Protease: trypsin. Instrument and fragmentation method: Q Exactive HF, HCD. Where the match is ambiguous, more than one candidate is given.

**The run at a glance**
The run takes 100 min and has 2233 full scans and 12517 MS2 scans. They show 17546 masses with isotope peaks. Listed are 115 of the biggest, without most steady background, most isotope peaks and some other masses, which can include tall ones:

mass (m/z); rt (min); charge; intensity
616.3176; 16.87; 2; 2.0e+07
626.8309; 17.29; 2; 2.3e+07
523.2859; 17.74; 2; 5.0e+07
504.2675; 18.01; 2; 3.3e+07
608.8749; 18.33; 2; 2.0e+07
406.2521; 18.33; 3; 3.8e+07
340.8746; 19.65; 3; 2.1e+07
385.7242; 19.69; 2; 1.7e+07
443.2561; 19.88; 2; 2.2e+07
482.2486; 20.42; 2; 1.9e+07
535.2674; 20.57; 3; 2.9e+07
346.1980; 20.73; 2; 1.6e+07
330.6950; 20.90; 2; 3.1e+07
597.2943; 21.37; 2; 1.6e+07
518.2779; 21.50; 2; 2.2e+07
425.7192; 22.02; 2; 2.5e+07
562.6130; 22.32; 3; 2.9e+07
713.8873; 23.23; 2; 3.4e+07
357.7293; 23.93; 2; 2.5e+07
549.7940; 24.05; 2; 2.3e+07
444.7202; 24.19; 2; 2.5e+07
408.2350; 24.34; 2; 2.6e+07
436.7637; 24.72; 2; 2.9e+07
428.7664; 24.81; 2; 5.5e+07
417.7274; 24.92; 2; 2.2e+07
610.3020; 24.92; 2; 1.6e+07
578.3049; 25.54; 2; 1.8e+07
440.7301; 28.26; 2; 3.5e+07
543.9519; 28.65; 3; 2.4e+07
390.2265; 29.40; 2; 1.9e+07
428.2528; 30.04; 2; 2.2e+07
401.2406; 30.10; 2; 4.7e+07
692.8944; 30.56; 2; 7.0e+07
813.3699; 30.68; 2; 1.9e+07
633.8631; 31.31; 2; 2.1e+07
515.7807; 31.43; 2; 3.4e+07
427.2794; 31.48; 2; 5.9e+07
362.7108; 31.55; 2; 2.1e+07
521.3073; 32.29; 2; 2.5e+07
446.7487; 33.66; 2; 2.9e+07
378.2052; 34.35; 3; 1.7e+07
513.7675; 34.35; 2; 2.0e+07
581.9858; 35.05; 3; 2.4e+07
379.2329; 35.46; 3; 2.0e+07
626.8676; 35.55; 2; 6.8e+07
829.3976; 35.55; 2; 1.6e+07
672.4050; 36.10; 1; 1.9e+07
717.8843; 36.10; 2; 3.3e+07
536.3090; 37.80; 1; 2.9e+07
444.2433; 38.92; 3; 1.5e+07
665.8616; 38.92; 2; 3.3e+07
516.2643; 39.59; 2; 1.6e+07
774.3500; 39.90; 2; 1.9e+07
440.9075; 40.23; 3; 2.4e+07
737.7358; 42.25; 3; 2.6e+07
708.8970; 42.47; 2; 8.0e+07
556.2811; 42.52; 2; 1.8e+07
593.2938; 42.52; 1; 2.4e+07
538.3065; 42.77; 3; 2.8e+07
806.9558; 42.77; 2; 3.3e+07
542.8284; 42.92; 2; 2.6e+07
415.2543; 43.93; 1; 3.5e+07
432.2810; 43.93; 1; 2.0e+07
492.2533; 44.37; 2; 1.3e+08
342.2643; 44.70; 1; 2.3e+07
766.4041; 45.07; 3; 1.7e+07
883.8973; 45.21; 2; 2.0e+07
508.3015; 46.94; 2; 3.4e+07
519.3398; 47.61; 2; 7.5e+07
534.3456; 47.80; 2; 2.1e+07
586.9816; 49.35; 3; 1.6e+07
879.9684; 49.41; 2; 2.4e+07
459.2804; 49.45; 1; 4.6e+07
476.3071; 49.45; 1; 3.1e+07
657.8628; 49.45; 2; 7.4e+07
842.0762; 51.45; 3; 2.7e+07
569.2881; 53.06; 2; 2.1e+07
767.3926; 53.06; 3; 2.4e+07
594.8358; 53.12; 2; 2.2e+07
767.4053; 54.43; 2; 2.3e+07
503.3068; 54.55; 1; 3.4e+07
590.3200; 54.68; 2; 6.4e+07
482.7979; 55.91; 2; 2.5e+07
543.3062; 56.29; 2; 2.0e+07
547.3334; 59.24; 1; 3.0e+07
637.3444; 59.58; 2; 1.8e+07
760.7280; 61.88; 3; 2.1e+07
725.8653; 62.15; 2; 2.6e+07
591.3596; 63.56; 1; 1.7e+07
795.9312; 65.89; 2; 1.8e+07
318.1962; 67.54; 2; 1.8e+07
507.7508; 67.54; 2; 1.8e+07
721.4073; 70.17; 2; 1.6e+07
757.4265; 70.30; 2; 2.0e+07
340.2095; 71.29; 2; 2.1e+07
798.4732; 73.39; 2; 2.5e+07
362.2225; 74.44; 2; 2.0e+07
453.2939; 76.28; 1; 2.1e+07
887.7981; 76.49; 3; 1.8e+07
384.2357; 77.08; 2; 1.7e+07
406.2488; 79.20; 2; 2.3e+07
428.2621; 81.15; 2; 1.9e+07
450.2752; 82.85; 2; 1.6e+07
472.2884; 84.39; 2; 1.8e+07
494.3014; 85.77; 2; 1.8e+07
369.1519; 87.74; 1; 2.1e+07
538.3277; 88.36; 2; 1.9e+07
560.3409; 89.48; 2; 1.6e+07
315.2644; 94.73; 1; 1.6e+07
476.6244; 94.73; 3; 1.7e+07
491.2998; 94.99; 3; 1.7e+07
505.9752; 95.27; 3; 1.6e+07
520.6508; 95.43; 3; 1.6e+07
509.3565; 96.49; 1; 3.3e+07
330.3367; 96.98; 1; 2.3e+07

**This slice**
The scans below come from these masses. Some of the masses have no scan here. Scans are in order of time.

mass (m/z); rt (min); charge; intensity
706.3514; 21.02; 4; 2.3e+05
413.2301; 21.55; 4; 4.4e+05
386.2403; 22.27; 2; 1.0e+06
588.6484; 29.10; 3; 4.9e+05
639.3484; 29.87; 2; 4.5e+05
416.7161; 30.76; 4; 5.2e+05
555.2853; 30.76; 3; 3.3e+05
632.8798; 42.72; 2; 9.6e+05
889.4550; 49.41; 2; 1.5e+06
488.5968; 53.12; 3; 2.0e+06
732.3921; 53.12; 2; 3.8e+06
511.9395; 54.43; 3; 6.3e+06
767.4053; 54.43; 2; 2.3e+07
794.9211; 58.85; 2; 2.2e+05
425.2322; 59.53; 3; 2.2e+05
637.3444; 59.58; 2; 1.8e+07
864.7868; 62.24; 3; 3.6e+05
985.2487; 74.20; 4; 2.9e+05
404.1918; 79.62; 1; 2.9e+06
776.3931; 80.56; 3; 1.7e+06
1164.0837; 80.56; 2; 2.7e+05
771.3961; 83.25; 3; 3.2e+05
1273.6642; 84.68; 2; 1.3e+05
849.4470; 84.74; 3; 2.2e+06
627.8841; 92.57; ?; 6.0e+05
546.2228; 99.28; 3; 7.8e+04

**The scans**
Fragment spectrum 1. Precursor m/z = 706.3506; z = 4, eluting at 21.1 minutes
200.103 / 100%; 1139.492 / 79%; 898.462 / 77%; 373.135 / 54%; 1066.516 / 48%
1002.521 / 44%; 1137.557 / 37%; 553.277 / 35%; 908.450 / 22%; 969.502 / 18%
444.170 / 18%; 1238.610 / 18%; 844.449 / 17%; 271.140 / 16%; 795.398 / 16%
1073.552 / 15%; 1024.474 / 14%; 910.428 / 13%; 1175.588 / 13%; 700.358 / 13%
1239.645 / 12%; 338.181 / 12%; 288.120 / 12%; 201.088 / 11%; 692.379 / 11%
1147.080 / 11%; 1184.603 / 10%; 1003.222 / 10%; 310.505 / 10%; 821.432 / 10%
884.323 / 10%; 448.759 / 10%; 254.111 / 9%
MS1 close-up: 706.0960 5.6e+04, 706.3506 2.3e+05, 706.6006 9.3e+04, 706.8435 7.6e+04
Labelled peaks: {"b2": 200.103, "int. AE": 201.088, "b3-NH3": 254.111, "b3": 271.140, "int. ETG": 288.120, "y5-NH3²⁺": 338.181, "b11-NH3²⁺": 553.277, "y5": 692.379, "y6": 821.432, "y7-CH4SO": 844.449, "y7": 908.450, "y16-NH3²⁺": 910.428, "y18-H2O²⁺": 1002.521, "y9": 1066.516, "y10": 1137.557, "y11": 1238.610}
Ranking:
1) AQAETGEIKGHYLNATAGTSEEM(ox)IKR isolated at M+1 [80%]
2) AQAETGEIKGHYLN(deam)ATAGTSEEM(ox)IKR [10%]

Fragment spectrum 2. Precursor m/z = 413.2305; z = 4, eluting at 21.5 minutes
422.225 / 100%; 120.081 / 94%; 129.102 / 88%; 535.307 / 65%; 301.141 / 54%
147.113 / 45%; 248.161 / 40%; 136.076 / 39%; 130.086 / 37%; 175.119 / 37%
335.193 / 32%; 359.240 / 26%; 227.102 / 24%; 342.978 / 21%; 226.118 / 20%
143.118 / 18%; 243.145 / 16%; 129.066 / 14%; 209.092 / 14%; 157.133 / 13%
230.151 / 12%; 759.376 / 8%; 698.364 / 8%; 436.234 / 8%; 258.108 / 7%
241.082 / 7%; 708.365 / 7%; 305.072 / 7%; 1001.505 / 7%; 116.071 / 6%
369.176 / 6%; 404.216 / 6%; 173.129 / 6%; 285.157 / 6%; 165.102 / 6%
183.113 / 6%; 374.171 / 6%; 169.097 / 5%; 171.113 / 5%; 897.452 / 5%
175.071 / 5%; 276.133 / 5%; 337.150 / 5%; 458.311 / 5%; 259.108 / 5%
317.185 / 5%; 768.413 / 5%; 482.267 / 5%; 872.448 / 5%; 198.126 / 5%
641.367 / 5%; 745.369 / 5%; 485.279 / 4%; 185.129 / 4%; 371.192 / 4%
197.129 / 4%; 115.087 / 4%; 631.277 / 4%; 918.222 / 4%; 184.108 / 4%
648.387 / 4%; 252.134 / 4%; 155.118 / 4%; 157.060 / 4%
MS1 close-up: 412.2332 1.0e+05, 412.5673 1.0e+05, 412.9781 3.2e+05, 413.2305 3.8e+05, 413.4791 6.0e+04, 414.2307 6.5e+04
Labelled peaks: {"y2-NH3²⁺": 116.071, "imm(F)": 120.081, "y1-H2O": 129.102, "y1-NH3": 130.086, "y1": 147.113, "int. SS-H2O": 157.060, "int. SS": 175.071, "int. PE-H2O": 209.092, "b2-NH3": 226.118, "int. PE": 227.102, "y2-H2O": 230.151, "b2": 243.145, "y2": 248.161, "int. QE": 258.108, "int. FQ": 276.133, "y3-H2O": 317.185, "y3": 335.193, "int. QEI": 371.192, "int. PEF": 374.171, "y4-H2O": 404.216, "y4": 422.225, "y5": 535.307, "y6": 648.387, "b8": 1001.505}
Ranking:
1) NKKPEFQEIISSTK isolated at M+1 [99%]

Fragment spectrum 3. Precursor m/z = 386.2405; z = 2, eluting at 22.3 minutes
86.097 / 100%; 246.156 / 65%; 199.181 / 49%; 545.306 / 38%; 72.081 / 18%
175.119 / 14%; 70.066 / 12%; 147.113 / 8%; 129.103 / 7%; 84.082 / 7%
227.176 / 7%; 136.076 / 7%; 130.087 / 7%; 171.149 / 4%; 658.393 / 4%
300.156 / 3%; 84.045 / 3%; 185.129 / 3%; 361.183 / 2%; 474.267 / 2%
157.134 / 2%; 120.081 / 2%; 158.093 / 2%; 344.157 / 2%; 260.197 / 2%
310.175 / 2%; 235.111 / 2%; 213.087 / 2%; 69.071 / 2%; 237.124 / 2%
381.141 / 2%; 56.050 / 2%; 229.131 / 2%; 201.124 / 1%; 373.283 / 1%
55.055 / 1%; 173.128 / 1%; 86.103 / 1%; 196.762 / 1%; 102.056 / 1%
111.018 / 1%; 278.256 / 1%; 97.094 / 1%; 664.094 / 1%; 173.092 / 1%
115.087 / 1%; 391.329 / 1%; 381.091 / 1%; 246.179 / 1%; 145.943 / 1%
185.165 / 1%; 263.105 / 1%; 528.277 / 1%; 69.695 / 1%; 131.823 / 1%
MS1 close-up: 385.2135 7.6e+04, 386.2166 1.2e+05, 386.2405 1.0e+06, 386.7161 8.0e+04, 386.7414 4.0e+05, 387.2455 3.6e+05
Labelled peaks: {"imm(L/I)": 86.097, "int. IA-CO": 157.134, "y1-NH3": 158.093, "y1": 175.119, "int. IA": 185.129, "a2": 199.181, "b2": 227.176, "y2-NH3": 229.131, "y2": 246.156, "int. AID": 300.156, "y3-NH3": 344.157, "y3": 361.183, "y4": 474.267, "y5-NH3": 528.277, "y5": 545.306, "y6": 658.393}
Ranking:
1) IIAIDAR [50%]
2) LLALDAR [50%]

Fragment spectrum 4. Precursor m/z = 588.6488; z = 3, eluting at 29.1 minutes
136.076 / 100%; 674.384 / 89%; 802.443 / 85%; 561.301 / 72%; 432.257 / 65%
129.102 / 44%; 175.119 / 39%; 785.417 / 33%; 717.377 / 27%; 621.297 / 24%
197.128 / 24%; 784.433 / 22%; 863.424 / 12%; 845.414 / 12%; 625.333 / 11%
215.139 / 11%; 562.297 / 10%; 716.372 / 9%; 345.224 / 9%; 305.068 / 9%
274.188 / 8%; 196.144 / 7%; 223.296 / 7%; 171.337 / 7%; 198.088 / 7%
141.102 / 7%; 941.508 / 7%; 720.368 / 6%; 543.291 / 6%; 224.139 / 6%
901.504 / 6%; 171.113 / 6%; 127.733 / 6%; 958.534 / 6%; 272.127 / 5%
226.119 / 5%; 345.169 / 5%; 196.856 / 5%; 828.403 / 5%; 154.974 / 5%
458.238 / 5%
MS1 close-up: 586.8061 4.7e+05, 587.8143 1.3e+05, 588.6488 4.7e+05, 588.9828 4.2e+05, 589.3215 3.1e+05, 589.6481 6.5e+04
Labelled peaks: {"imm(Y)": 136.076, "int. AV": 171.113, "y1": 175.119, "a2": 215.139, "y2": 274.188, "y3": 345.224, "y4": 432.257, "y5-H2O": 543.291, "y5": 561.301, "y11²⁺": 625.333, "y6": 674.384, "y7-H2O": 784.433, "y7-NH3": 785.417, "y7": 802.443, "b8-H2O": 845.414, "b8": 863.424, "y8": 901.504, "y9-NH3": 941.508, "y9": 958.534}
Ranking:
1) EIKGSQYGVQLESAVR [99%]

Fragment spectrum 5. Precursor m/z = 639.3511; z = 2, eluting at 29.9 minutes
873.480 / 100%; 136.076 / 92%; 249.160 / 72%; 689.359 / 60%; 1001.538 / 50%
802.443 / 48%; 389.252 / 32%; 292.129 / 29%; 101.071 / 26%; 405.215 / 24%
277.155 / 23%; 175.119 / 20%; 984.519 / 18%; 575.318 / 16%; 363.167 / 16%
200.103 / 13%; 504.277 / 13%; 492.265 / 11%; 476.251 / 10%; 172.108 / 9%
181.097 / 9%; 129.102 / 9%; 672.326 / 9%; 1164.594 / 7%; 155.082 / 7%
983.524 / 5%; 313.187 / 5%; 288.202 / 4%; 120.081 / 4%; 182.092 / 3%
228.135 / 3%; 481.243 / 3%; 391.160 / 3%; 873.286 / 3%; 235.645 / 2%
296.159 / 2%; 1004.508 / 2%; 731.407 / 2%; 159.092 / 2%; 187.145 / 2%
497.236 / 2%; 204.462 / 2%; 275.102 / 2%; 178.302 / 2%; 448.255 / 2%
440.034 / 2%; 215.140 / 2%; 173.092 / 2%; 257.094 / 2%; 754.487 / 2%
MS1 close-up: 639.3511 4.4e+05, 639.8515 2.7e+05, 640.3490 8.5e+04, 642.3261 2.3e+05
Labelled peaks: {"imm(Q)": 101.071, "imm(Y)": 136.076, "int. QA-CO": 172.108, "y1": 175.119, "int. TL-CO": 187.145, "int. QA": 200.103, "int. TL": 215.140, "int. IN": 228.135, "a2": 249.160, "b2": 277.155, "y2": 288.202, "int. YQ": 292.129, "int. QAI": 313.187, "int. YQA": 363.167, "y3": 389.252, "b3": 405.215, "a4": 448.255, "b4": 476.251, "y9-H2O²⁺": 492.265, "y4": 504.277, "y5": 575.318, "y6-NH3": 672.326, "y6": 689.359, "y7": 802.443, "y8": 873.480, "y9-H2O": 983.524, "y9-NH3": 984.519, "y9": 1001.538, "y10": 1164.594}
Ranking:
1) IYQAINADTLR [99%]

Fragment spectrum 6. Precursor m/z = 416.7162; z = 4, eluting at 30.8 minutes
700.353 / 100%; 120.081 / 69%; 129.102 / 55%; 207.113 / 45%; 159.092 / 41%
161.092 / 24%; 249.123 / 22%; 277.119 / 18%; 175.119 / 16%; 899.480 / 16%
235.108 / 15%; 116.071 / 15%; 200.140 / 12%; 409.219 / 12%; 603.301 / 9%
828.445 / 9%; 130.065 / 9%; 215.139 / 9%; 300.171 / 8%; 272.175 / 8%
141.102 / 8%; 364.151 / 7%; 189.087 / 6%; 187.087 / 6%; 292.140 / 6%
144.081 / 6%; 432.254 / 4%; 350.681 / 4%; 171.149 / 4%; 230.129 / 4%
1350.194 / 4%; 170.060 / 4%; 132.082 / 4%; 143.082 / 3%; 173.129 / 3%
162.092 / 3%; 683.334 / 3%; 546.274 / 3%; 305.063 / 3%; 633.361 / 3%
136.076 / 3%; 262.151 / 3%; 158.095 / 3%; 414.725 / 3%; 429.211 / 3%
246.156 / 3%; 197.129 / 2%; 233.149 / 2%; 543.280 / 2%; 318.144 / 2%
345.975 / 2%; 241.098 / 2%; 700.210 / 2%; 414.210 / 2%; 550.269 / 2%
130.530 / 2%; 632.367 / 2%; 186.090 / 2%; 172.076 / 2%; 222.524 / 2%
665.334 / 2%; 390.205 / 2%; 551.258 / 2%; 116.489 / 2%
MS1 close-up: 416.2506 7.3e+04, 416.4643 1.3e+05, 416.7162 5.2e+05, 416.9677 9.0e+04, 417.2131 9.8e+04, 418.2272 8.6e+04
Labelled peaks: {"imm(F)": 120.081, "y1-NH3": 158.095, "imm(W)": 159.092, "a2": 161.092, "y1": 175.119, "b2": 189.087, "int. AK": 200.140, "int. SF-CO": 207.113, "int. SF": 235.108, "int. FE-CO": 249.123, "y2": 262.151, "int. LW-CO": 272.175, "int. FE": 277.119, "int. PGH": 292.140, "int. LW": 300.171, "b3-H2O": 318.144, "y6²⁺": 350.681, "int. SFE": 364.151, "int. FEL": 390.205, "y3": 409.219, "y7²⁺": 414.725, "int. ELW": 429.211, "y9²⁺": 543.280, "y4": 546.274, "y5": 603.301, "y6-NH3": 683.334, "y6": 700.353, "y7": 828.445, "y8": 899.480}
Ranking:
1) TSFELWAKPGHFSR isolated at M+1 [99%]

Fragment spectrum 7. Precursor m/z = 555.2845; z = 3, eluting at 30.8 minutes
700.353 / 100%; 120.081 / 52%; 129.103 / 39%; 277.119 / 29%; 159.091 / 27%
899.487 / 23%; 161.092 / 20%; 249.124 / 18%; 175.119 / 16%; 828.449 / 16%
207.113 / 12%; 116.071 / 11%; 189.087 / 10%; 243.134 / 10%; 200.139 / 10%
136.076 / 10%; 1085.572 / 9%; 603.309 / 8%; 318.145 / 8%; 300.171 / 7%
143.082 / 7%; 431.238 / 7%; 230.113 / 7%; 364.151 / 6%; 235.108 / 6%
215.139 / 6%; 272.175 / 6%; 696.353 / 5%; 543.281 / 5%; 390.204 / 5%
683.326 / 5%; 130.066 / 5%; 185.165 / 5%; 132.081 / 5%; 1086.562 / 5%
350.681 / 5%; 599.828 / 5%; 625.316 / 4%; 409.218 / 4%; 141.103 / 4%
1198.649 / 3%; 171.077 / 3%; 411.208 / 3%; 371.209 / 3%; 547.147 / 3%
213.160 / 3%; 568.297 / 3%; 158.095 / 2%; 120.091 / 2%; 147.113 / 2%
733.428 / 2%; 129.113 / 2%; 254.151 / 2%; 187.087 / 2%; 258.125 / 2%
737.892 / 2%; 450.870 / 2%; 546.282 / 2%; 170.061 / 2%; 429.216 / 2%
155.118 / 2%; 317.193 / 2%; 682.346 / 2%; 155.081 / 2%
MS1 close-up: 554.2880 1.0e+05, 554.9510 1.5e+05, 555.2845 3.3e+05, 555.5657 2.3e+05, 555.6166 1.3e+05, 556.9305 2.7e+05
Labelled peaks: {"imm(F)": 120.081, "imm(R)": 129.113, "int. PG": 155.081, "y1-NH3": 158.095, "imm(W)": 159.091, "a2": 161.092, "b2-H2O": 171.077, "y1": 175.119, "b2": 189.087, "int. AK": 200.139, "int. SF-CO": 207.113, "int. EL-CO": 215.139, "int. SF": 235.108, "int. EL": 243.134, "int. FE-CO": 249.124, "int. WA": 258.125, "int. LW-CO": 272.175, "int. FE": 277.119, "int. LW": 300.171, "b3-H2O": 318.145, "y6²⁺": 350.681, "int. SFE": 364.151, "int. LWA": 371.209, "int. FEL": 390.204, "y3": 409.218, "int. ELW": 429.216, "y9²⁺": 543.281, "y4": 546.282, "y10²⁺": 599.828, "y6-H2O": 682.346, "y6-NH3": 683.326, "y6": 700.353, "y12²⁺": 737.892, "y7": 828.449, "y8": 899.487, "y9": 1085.572, "y10": 1198.649}
Ranking:
1) TSFELWAKPGHFSR isolated at M+1 [99%]

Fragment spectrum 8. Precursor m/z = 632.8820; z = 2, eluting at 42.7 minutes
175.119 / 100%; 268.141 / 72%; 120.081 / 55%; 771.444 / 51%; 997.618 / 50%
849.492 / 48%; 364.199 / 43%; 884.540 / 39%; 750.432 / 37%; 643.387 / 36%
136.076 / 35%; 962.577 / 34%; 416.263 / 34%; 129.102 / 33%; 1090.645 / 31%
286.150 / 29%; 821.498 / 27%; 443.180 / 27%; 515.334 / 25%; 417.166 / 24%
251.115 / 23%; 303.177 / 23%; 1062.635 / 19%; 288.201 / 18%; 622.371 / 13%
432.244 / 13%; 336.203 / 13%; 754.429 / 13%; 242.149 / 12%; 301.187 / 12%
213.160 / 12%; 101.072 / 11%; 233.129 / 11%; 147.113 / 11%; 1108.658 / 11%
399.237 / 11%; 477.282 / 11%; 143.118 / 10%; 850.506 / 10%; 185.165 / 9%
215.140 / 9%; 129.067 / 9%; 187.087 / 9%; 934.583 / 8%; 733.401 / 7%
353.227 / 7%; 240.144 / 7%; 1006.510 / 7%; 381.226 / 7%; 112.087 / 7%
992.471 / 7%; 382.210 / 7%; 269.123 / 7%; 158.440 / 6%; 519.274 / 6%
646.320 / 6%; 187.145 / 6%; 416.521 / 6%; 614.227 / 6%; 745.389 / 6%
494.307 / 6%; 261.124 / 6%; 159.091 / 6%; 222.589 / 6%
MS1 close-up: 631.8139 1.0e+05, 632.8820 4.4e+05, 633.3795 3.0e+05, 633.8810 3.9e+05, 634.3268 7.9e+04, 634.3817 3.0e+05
Labelled peaks: {"imm(Q)": 101.072, "imm(R-NH3)": 112.087, "y1": 175.119, "int. VL-CO": 185.165, "int. VL": 213.160, "a2": 240.144, "int. LQ": 242.149, "b2-NH3": 251.115, "b2": 268.141, "y2-NH3": 286.150, "y2": 303.177, "a3": 353.227, "b3-NH3": 364.199, "b3": 381.226, "y3-NH3": 399.237, "y3": 416.263, "b4-NH3": 477.282, "b4": 494.307, "y4": 515.334, "b5": 622.371, "y5": 643.387, "b6-NH3": 733.401, "b6": 750.432, "y6-NH3": 754.429, "y6": 771.444, "a7": 821.498, "b7": 849.492, "y7": 884.540, "a8": 934.583, "b8": 962.577, "y8": 997.618, "b9": 1090.645}
Ranking:
1) (pyro)-QRILQQVLQR [99%]

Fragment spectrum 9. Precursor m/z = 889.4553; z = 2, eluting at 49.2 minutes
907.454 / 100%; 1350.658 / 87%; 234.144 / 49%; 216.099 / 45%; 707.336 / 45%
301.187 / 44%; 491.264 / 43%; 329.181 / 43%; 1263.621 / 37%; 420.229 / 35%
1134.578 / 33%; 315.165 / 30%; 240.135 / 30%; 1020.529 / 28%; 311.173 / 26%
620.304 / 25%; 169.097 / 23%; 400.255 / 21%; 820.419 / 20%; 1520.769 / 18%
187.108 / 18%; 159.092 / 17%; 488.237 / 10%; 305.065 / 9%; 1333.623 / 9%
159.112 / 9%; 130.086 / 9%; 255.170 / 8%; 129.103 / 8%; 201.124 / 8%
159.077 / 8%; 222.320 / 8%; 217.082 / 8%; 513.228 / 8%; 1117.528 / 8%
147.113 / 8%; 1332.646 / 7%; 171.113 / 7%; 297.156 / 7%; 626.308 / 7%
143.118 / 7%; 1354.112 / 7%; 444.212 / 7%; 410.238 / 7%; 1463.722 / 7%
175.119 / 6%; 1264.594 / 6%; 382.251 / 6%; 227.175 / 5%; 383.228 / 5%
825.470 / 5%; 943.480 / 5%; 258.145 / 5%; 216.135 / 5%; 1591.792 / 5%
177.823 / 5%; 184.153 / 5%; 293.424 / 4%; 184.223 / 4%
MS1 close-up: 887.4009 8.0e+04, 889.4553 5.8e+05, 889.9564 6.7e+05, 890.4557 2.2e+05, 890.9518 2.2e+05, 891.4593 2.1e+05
Labelled peaks: {"y1-H2O": 129.103, "y1-NH3": 130.086, "int. GL-CO": 143.118, "y1": 147.113, "int. SA": 159.077, "imm(W)": 159.092, "a2": 159.112, "b2-H2O": 169.097, "int. GL": 171.113, "b2": 187.108, "int. LS": 201.124, "int. SAG": 216.099, "y2-H2O": 216.135, "int. SE": 217.082, "y2": 234.144, "b3-H2O": 240.135, "b3": 258.145, "b4-H2O": 297.156, "b4": 315.165, "int. SAGL": 329.181, "b5-H2O": 410.238, "y3": 420.229, "int. LSEN": 444.212, "y4": 491.264, "y5": 620.304, "b7-H2O": 626.308, "y6": 707.336, "y7": 820.419, "y8": 907.454, "y9": 1020.529, "y10": 1134.578, "y11": 1263.621, "y12-H2O": 1332.646, "y12-NH3": 1333.623, "y12": 1350.658, "y13": 1463.722, "y14": 1520.769, "y15": 1591.792}
Ranking:
1) VSAGLSENLSLSEAWSK [99%]

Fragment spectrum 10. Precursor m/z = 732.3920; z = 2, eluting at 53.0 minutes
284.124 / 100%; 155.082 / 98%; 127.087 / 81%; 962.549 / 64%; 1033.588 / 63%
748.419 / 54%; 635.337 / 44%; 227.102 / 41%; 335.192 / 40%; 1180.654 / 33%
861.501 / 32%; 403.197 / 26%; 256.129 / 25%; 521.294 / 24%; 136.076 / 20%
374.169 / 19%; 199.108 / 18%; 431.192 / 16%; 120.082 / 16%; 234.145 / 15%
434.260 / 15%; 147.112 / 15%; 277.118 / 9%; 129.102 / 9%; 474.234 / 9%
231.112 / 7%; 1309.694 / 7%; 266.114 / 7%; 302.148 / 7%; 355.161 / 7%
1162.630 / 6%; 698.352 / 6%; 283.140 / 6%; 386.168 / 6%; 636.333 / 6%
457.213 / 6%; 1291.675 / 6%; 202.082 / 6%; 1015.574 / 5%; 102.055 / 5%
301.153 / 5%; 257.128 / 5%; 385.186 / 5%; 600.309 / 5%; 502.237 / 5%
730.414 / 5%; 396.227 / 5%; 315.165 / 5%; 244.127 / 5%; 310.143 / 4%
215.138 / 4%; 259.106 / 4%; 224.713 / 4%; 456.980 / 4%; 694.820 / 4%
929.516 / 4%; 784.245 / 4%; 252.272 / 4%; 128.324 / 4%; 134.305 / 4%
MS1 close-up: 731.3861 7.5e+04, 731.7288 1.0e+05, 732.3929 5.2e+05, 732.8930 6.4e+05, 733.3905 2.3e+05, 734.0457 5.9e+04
Labelled peaks: {"imm(E)": 102.055, "imm(F)": 120.082, "a2": 127.087, "y1-H2O": 129.102, "y1": 147.112, "b2": 155.082, "int. PE-CO": 199.108, "int. NS": 202.082, "int. TI": 215.138, "int. PE": 227.102, "y2": 234.145, "a3": 256.129, "int. EF-H2O": 259.106, "b3-H2O": 266.114, "int. EF": 277.118, "int. NSV-H2O": 283.140, "b3": 284.124, "int. NSV": 301.153, "int. INS": 315.165, "y3": 335.192, "int. PEF": 374.169, "a4": 403.197, "b4": 431.192, "y4": 434.260, "y5": 521.294, "y6": 635.337, "b7-H2O": 698.352, "y7-H2O": 730.414, "y7": 748.419, "y8": 861.501, "y9": 962.549, "y10-H2O": 1015.574, "y10": 1033.588, "y11": 1180.654, "y12-H2O": 1291.675, "y12": 1309.694}
Ranking:
1) GPEFATIINSVTSK [99%]

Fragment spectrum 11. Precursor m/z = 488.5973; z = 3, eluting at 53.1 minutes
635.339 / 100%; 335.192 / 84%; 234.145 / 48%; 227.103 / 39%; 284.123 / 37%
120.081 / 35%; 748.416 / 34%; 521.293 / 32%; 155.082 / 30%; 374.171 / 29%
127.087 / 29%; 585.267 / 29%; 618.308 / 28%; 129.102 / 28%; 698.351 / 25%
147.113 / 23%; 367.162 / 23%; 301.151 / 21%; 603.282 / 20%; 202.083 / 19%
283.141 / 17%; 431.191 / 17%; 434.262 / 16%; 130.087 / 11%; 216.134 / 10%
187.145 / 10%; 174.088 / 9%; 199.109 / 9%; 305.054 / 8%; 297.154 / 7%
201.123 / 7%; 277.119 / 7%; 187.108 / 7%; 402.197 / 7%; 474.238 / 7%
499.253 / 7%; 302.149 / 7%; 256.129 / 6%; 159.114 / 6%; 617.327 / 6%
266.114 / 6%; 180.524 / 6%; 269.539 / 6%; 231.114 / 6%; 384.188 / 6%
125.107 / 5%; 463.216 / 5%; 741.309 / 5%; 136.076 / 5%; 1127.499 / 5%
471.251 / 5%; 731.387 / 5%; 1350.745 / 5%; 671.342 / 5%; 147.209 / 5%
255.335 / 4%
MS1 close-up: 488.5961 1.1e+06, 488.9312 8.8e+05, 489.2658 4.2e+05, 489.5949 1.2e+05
The same neutral mass as scan 10, at another charge and at about the same time. Shared peaks include that scan's b4, y1, y2, y3, y4, y5, y6 and y7.
Labelled peaks: {"imm(F)": 120.081, "a2": 127.087, "y1-H2O": 129.102, "y1-NH3": 130.087, "y1": 147.113, "b2": 155.082, "int. SV-CO": 159.114, "int. NS-CO": 174.088, "int. SV": 187.108, "int. PE-CO": 199.109, "int. VT": 201.123, "int. NS": 202.083, "y2-H2O": 216.134, "int. PE": 227.103, "y2": 234.145, "a3": 256.129, "b3-H2O": 266.114, "int. EF": 277.119, "int. NSV-H2O": 283.141, "b3": 284.123, "int. NSV": 301.151, "y3": 335.192, "int. PEF": 374.171, "int. NSVT": 402.197, "b4": 431.191, "y4": 434.262, "y5": 521.293, "b6-H2O": 585.267, "b6": 603.282, "y6-H2O": 617.327, "y6-NH3": 618.308, "y6": 635.339, "b7-H2O": 698.351, "y7-NH3": 731.387, "y7": 748.416}
Ranking:
1) GPEFATIINSVTSK [99%]

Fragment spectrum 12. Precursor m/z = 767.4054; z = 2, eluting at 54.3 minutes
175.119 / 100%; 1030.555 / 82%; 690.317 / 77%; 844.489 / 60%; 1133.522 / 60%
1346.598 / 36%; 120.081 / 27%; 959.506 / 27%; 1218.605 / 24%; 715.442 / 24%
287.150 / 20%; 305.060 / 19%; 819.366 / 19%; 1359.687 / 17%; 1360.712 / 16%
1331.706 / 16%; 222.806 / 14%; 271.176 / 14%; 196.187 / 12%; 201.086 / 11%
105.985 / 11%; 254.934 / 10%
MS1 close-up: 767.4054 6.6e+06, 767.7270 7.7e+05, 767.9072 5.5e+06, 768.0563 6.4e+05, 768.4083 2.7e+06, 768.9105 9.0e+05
Labelled peaks: {"imm(F)": 120.081, "y1": 175.119, "b2": 201.086, "y2-NH3": 271.176, "b6": 690.317, "y6": 715.442, "b7": 819.366, "y7": 844.489, "y8": 959.506, "y9": 1030.555, "b10": 1133.522, "b12": 1359.687}
Ranking:
1) (ac)-GTFRADEISNIIR [99%]

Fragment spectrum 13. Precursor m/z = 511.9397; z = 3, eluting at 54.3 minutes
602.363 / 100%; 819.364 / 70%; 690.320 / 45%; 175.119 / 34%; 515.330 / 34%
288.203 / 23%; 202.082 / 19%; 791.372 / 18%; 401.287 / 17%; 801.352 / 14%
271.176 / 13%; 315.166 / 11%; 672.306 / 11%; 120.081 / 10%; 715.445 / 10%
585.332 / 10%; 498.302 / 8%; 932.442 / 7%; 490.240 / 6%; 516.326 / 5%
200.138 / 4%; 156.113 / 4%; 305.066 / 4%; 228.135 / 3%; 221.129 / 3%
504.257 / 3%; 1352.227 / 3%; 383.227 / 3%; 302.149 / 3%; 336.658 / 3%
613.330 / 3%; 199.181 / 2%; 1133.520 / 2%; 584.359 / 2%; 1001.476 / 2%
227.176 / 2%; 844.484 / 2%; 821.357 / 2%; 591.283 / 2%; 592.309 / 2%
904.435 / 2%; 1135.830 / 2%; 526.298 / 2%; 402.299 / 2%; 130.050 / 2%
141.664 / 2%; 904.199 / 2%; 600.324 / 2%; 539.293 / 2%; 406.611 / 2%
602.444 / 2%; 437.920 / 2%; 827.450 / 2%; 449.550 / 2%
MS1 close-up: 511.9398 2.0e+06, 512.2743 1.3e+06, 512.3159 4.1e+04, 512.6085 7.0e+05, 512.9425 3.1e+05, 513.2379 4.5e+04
The same neutral mass as scan 12, in a different charge state and at about the same time. Shared peaks include that scan's b6, b7, b10, y1, y6 and y7.
Labelled peaks: {"imm(F)": 120.081, "y1": 175.119, "int. II-CO": 199.181, "int. NI-CO": 200.138, "int. SN": 202.082, "int. II": 227.176, "int. NI": 228.135, "y2-NH3": 271.176, "y2": 288.203, "int. ISN": 315.166, "b6-H2O²⁺": 336.658, "y3": 401.287, "int. FRAD": 490.240, "y4-NH3": 498.302, "b4": 504.257, "y4": 515.330, "y5-NH3": 585.332, "y5": 602.363, "b6-H2O": 672.306, "b6": 690.320, "y6": 715.445, "a7": 791.372, "b7-H2O": 801.352, "b7": 819.364, "y7": 844.484, "b8": 932.442, "b9-H2O": 1001.476, "b10": 1133.520}
Ranking:
1) (ac)-GTFRADEISNIIR [99%]

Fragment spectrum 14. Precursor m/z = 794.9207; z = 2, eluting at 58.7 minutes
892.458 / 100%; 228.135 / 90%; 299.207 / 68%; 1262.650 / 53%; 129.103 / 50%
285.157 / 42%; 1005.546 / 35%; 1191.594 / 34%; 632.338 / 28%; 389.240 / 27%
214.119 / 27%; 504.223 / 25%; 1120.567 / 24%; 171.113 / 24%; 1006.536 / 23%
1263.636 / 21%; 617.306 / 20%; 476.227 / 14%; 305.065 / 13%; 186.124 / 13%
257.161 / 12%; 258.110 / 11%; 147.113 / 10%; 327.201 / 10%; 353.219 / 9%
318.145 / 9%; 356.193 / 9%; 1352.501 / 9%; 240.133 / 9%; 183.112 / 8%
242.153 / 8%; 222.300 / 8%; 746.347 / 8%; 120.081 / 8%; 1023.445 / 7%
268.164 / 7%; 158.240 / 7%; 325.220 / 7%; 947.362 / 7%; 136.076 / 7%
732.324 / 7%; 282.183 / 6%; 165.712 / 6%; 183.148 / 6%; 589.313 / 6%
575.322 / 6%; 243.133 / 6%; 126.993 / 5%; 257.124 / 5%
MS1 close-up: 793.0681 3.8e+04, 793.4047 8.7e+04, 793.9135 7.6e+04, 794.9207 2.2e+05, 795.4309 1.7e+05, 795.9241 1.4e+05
Labelled peaks: {"y1-H2O": 129.103, "imm(Y)": 136.076, "y1": 147.113, "b2": 171.113, "int. GGV": 214.119, "b3": 228.135, "int. IE": 243.133, "int. AAD": 258.110, "int. GGVA": 285.157, "a4": 299.207, "int. PYG": 318.145, "b4": 327.201, "y3": 389.240, "int. PYGW": 504.223, "y4": 575.322, "int. PYGWI": 617.306, "y5": 632.338, "int. PYGWIE": 746.347, "y7": 892.458, "y8": 1005.546, "y9": 1120.567, "y10": 1191.594, "y11": 1262.650}
Ranking:
1) IGGVAADLPYGWIEK [99%]

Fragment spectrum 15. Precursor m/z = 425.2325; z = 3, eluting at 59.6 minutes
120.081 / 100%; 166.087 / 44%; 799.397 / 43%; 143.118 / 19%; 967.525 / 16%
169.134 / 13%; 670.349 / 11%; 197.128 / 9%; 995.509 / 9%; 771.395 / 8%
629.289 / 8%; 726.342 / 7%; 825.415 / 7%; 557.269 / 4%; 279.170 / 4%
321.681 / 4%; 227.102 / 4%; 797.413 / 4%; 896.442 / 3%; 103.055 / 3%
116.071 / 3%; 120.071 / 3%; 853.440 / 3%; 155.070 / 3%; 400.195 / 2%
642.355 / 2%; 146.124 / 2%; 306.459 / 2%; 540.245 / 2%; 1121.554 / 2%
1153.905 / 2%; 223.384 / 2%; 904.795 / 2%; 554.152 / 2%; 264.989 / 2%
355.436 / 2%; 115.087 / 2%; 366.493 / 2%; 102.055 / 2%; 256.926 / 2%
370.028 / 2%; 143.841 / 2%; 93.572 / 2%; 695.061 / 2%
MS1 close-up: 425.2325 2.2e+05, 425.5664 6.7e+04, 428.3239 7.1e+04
Labelled peaks: {"imm(E)": 102.055, "imm(F)": 120.081, "a2": 143.118, "y1": 166.087, "int. PV-CO": 169.134, "int. PV": 197.128, "int. EP": 227.102, "y2": 279.170, "b7²⁺": 400.195, "b5-NH3": 540.245, "b5": 557.269, "a6": 642.355, "b6": 670.349, "a7": 771.395, "b7": 799.397, "b8": 896.442, "b9": 995.509}
Ranking:
1) GIDRDLEPVLF [99%]

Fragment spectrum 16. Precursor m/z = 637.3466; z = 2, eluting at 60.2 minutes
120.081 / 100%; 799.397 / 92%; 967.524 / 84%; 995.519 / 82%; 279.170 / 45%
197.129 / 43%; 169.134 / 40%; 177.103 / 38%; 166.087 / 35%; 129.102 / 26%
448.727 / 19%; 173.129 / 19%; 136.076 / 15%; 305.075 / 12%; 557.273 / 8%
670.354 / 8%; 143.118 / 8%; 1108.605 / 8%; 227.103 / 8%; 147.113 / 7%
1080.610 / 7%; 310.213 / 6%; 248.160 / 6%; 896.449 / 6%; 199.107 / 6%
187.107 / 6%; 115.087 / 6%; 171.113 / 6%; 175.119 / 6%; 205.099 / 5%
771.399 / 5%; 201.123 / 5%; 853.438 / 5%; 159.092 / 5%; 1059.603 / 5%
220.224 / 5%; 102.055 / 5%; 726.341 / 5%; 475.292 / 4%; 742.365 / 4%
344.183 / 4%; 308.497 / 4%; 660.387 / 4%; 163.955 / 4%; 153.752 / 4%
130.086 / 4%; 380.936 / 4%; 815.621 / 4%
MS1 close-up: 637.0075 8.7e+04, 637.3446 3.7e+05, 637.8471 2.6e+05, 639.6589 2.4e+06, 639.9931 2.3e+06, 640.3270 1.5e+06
Same neutral mass as scan 15, in a different charge state. The peaks in common include that scan's b5, b6, b7, b8, b9, y1 and y2.
Labelled peaks: {"imm(E)": 102.055, "imm(F)": 120.081, "a2": 143.118, "y1": 166.087, "int. PV-CO": 169.134, "b2": 171.113, "int. PV": 197.129, "int. EP-CO": 199.107, "int. EP": 227.103, "y2": 279.170, "int. PVL": 310.213, "b8²⁺": 448.727, "y4": 475.292, "b5": 557.273, "b6": 670.354, "a7": 771.399, "b7": 799.397, "b8": 896.449, "a9": 967.524, "b9": 995.519, "a10": 1080.610, "b10": 1108.605}
Ranking:
1) GIDRDLEPVLF [99%]

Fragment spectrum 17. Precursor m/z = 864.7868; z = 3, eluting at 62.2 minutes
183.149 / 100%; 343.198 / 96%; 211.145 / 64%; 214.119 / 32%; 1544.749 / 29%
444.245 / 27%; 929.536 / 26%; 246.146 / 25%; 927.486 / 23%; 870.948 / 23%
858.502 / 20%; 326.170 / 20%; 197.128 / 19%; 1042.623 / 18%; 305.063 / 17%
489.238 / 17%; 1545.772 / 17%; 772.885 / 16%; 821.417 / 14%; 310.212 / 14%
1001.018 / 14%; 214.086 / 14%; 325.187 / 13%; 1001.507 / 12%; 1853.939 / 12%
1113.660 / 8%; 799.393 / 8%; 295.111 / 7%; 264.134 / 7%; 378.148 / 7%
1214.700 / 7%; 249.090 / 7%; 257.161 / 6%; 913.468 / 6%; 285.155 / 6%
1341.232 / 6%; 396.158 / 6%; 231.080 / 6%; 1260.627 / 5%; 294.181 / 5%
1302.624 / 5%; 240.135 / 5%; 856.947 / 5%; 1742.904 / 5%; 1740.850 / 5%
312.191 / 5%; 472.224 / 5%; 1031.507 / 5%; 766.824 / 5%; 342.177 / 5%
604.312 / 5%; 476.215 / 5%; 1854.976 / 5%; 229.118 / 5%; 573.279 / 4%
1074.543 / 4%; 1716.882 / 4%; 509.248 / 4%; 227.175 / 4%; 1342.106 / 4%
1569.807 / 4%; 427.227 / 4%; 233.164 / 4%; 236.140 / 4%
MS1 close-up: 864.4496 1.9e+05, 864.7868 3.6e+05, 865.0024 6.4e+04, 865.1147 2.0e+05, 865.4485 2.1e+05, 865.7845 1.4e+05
Labelled peaks: {"int. PL-CO": 183.149, "int. PV": 197.128, "int. PL": 211.145, "b3": 214.119, "y2-NH3": 229.118, "int. M(ox)T-H2O": 231.080, "y2": 246.146, "int. M(ox)T": 249.090, "a4": 257.161, "b4": 285.155, "int. TPL-H2O": 294.181, "int. FM(ox)": 295.111, "int. PVL": 310.212, "int. TPL": 312.191, "y3-H2O": 325.187, "y3-NH3": 326.170, "b5": 342.177, "y3": 343.198, "int. FM(ox)T-H2O": 378.148, "int. FM(ox)T": 396.158, "y4": 444.245, "b6": 489.238, "y5-H2O": 573.279, "int. PVLFM(ox)": 604.312, "b15²⁺": 772.885, "b16²⁺": 821.417, "b17²⁺": 870.948, "b18²⁺": 927.486, "b19²⁺": 1001.018, "b11": 1031.507, "b20²⁺": 1074.543, "y23²⁺": 1260.627, "b13": 1302.624, "b15": 1544.749, "b18": 1853.939}
Ranking:
1) AAAAGFEKGIDRDLEPVLFM(ox)TPLN isolated at M+1 [90%]
2) AAAAGFEKGIDRDLEPVLYMTPLN isolated at M+1 [5%]

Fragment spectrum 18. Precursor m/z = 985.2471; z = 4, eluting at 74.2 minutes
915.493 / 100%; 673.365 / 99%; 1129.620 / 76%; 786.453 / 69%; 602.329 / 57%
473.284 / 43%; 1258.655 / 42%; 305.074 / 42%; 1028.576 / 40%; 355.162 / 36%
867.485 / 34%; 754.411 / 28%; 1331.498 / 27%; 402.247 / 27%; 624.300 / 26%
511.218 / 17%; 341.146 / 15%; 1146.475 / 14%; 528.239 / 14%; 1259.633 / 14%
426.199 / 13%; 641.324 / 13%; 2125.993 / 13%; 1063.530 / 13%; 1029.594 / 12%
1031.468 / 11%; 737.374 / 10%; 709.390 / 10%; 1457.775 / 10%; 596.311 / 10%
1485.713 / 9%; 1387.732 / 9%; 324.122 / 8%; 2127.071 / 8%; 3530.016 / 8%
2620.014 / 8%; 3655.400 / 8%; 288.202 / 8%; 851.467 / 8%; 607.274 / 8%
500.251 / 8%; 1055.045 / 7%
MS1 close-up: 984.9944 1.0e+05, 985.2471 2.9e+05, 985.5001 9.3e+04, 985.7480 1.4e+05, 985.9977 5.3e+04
Labelled peaks: {"y2": 288.202, "int. DPQ": 341.146, "int. PQE": 355.162, "y3": 402.247, "int. PQEA": 426.199, "y4": 473.284, "a5": 500.251, "b5-NH3": 511.218, "b5": 528.239, "y5": 602.329, "b6-NH3": 624.300, "b6": 641.324, "y6": 673.365, "b7-NH3": 737.374, "b7": 754.411, "y7": 786.453, "b8": 867.485, "y8": 915.493, "y9": 1028.576, "b20²⁺": 1063.530, "y10": 1129.620, "y11": 1258.655, "y13": 1457.775}
Ranking:
1) IGNNEIIILGNDAEKSTDIDPQEAQETLEIAEANLR isolated at M+1 [70%]
2) IGNNEIIILGN(deam)DAEKSTDIDPQEAQETLEIAEANLR [10%]
3) IGNNEIIILGNDAEKSTDIDPQ(deam)EAQETLEIAEANLR [5%]

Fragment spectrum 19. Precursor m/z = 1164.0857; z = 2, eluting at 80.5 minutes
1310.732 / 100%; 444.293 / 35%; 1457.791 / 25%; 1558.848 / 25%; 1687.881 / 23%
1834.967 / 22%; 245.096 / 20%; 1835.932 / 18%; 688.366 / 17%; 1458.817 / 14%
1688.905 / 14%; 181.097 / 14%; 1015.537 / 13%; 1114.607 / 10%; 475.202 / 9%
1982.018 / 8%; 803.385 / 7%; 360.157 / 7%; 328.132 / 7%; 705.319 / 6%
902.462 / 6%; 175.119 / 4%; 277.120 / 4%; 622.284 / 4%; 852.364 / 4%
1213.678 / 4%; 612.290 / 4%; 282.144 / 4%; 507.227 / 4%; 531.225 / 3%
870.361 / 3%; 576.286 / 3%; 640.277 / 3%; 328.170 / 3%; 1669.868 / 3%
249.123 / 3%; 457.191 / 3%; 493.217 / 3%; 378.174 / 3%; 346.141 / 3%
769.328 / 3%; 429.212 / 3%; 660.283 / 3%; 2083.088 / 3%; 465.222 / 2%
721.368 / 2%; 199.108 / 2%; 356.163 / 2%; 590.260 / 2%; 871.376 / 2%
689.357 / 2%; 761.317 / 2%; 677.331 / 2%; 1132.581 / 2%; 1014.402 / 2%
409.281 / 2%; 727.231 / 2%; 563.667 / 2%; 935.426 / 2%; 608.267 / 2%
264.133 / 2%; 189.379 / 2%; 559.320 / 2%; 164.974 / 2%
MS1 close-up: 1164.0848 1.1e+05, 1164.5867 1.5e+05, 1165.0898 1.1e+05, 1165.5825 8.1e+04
Labelled peaks: {"y1": 175.119, "b2-CH4SO": 181.097, "int. PT": 199.108, "b2": 245.096, "int. TF": 249.123, "int. FE": 277.120, "b3-CH4SO": 282.144, "b3-H2O": 328.132, "b3": 346.141, "int. PVVL": 409.281, "b4-CH4SO": 429.212, "y4": 444.293, "b4-H2O": 475.202, "b4": 493.217, "y5": 559.320, "a5": 612.290, "int. PTFFE": 622.284, "b5": 640.277, "y6": 688.366, "b6-CH4SO": 705.319, "b6": 769.328, "y7": 803.385, "b7-H2O": 852.364, "b7": 870.361, "y8": 902.462, "y9": 1015.537, "y10": 1114.607, "y11": 1213.678, "y12": 1310.732, "y13": 1457.791, "y14": 1558.848, "y15-H2O": 1669.868, "y15": 1687.881, "y16": 1834.967, "y17": 1982.018, "y18": 2083.088}
Ranking:
1) M(ox)PTFFETFPVVLVDEDGIVR [98%]

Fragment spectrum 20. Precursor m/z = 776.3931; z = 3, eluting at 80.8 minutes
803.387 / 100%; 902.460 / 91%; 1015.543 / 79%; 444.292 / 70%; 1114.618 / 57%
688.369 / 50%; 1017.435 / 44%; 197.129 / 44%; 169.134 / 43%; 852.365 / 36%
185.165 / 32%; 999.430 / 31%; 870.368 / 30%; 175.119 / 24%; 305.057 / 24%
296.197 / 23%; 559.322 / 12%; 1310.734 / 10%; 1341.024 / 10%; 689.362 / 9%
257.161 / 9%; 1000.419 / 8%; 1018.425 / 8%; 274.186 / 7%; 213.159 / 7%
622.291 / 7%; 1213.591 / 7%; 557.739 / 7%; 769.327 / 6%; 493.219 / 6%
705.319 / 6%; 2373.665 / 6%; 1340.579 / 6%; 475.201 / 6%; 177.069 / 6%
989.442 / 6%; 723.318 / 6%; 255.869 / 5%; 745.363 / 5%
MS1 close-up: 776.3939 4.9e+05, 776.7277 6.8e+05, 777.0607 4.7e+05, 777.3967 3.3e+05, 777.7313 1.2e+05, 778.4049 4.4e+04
The same neutral mass as scan 19, in a different charge state and at about the same time. Shared peaks include scan 19's y4, y5, y6, y7, y8, y9, y10 and y12.
Labelled peaks: {"int. PV-CO": 169.134, "y1": 175.119, "int. VL-CO": 185.165, "int. PV": 197.129, "int. VL": 213.159, "y2-NH3": 257.161, "y2": 274.186, "int. PVV": 296.197, "y4": 444.292, "b4-H2O": 475.201, "b4": 493.219, "y5": 559.322, "int. PTFFE": 622.291, "y6": 688.369, "b6": 769.327, "y7": 803.387, "b7-H2O": 852.365, "b7": 870.368, "y8": 902.460, "a8": 989.442, "b8-H2O": 999.430, "y9": 1015.543, "b8": 1017.435, "y10": 1114.618, "y12": 1310.734}
Ranking:
1) M(ox)PTFFETFPVVLVDEDGIVR [99%]

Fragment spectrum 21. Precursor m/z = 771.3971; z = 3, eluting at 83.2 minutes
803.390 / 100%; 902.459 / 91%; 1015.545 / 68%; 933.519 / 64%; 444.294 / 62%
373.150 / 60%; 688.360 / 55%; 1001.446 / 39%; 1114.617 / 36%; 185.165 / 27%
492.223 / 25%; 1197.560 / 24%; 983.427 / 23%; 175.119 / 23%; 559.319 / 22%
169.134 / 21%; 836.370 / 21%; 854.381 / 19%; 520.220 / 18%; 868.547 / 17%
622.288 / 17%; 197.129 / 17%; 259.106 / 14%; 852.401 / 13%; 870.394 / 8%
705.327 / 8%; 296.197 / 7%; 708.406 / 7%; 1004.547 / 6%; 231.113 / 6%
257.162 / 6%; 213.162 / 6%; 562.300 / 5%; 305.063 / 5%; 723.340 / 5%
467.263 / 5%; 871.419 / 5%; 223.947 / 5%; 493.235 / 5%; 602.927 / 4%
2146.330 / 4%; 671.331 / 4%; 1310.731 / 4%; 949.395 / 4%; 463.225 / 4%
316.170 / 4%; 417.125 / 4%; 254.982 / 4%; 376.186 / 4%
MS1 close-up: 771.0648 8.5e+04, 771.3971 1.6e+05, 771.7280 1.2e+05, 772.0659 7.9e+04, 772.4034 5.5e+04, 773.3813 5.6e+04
Labelled peaks: {"int. PV-CO": 169.134, "y1": 175.119, "int. VL-CO": 185.165, "int. PV": 197.129, "int. VL": 213.162, "y2-NH3": 257.162, "int. PVV": 296.197, "int. DEDG": 417.125, "y4": 444.294, "y5": 559.319, "int. PTFFE": 622.288, "y6-NH3": 671.331, "y6": 688.360, "int. PTFFET": 723.340, "y7": 803.390, "b7-H2O": 836.370, "b7": 854.381, "y8": 902.459, "b8-H2O": 983.427, "b8": 1001.446, "y9": 1015.545, "y10": 1114.617, "b10": 1197.560, "y12": 1310.731}
Ranking:
1) MPTFFETFPVVLVDEDGIVR isolated at M+1 [99%]

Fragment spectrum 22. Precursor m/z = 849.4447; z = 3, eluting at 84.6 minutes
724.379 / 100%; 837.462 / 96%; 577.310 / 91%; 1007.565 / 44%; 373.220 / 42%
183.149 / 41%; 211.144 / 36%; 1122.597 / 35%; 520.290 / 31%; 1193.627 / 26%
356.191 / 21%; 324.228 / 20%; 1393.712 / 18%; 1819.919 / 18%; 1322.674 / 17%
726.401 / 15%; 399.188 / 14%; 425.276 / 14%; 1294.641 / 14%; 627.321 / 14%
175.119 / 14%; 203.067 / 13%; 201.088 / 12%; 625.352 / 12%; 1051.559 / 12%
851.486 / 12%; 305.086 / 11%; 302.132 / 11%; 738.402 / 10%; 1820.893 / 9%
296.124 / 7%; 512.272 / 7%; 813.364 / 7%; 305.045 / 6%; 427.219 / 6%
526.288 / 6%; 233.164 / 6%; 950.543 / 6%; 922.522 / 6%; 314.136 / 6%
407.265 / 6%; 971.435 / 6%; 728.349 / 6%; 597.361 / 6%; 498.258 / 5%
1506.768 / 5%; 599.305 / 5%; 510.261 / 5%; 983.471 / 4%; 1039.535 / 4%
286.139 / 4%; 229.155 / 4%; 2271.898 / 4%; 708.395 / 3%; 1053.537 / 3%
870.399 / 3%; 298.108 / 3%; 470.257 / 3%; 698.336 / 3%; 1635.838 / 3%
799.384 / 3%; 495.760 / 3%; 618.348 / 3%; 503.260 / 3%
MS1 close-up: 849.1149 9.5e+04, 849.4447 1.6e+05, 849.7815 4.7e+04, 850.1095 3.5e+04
Labelled peaks: {"y1": 175.119, "int. AE": 201.088, "b2": 203.067, "int. DVA": 286.139, "b3": 302.132, "y3-NH3": 356.191, "y3": 373.220, "y4-NH3": 503.260, "y4": 520.290, "y5": 577.310, "y6": 724.379, "y7": 837.462, "y8": 950.543, "y9": 1007.565, "y10": 1122.597, "y11": 1193.627, "y12": 1322.674, "y13": 1393.712, "y15": 1635.838}
Ranking:
1) SDVAVITPQELAEADGIIFGFPTR [99%]

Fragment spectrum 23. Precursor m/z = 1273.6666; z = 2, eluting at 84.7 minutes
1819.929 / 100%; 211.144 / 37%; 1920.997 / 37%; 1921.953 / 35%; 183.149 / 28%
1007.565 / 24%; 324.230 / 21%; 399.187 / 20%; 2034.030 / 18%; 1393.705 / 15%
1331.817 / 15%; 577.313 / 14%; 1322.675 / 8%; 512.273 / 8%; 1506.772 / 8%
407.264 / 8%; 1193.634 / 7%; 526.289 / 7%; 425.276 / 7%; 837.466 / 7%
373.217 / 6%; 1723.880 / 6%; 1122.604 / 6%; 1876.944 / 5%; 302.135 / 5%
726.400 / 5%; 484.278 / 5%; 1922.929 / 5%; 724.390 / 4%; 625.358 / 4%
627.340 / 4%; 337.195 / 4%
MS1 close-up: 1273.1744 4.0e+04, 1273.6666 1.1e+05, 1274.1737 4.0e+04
The same neutral mass as scan 22, at another charge and at about the same time. The peaks in common include scan 22's y5, y6, y7, y9, y10, y11, y12 and y13.
Labelled peaks: {"b3": 302.135, "y3": 373.217, "y5": 577.313, "y6": 724.390, "y7": 837.466, "y9": 1007.565, "y10": 1122.604, "y11": 1193.634, "y12": 1322.675, "y13": 1393.705, "y14": 1506.772}
Ranking:
1) SDVAVITPQELAEADGIIFGFPTR [90%]

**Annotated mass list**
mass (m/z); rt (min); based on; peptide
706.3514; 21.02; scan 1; AQAETGEIKGHYLNATAGTSEEM(ox)IKR isolated at M+1 (uncertain)
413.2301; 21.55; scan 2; NKKPEFQEIISSTK isolated at M+1
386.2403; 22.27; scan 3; IIAIDAR (I or L uncertain)
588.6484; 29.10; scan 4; EIKGSQYGVQLESAVR
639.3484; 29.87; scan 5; IYQAINADTLR
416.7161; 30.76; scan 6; TSFELWAKPGHFSR isolated at M+1
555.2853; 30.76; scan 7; TSFELWAKPGHFSR isolated at M+1
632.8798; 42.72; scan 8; (pyro)-QRILQQVLQR
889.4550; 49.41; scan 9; VSAGLSENLSLSEAWSK
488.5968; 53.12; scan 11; GPEFATIINSVTSK
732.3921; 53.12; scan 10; GPEFATIINSVTSK
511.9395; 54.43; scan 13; (ac)-GTFRADEISNIIR
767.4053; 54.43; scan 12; (ac)-GTFRADEISNIIR
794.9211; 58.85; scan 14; IGGVAADLPYGWIEK
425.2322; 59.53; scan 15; GIDRDLEPVLF
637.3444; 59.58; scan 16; GIDRDLEPVLF
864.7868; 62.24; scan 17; AAAAGFEKGIDRDLEPVLFM(ox)TPLN isolated at M+1
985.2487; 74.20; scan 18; IGNNEIIILGNDAEKSTDIDPQEAQETLEIAEANLR isolated at M+1 (uncertain)
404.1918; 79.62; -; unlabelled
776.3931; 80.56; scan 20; M(ox)PTFFETFPVVLVDEDGIVR
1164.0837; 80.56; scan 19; M(ox)PTFFETFPVVLVDEDGIVR
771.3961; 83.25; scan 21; MPTFFETFPVVLVDEDGIVR isolated at M+1
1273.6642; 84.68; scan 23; SDVAVITPQELAEADGIIFGFPTR
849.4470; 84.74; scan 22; SDVAVITPQELAEADGIIFGFPTR
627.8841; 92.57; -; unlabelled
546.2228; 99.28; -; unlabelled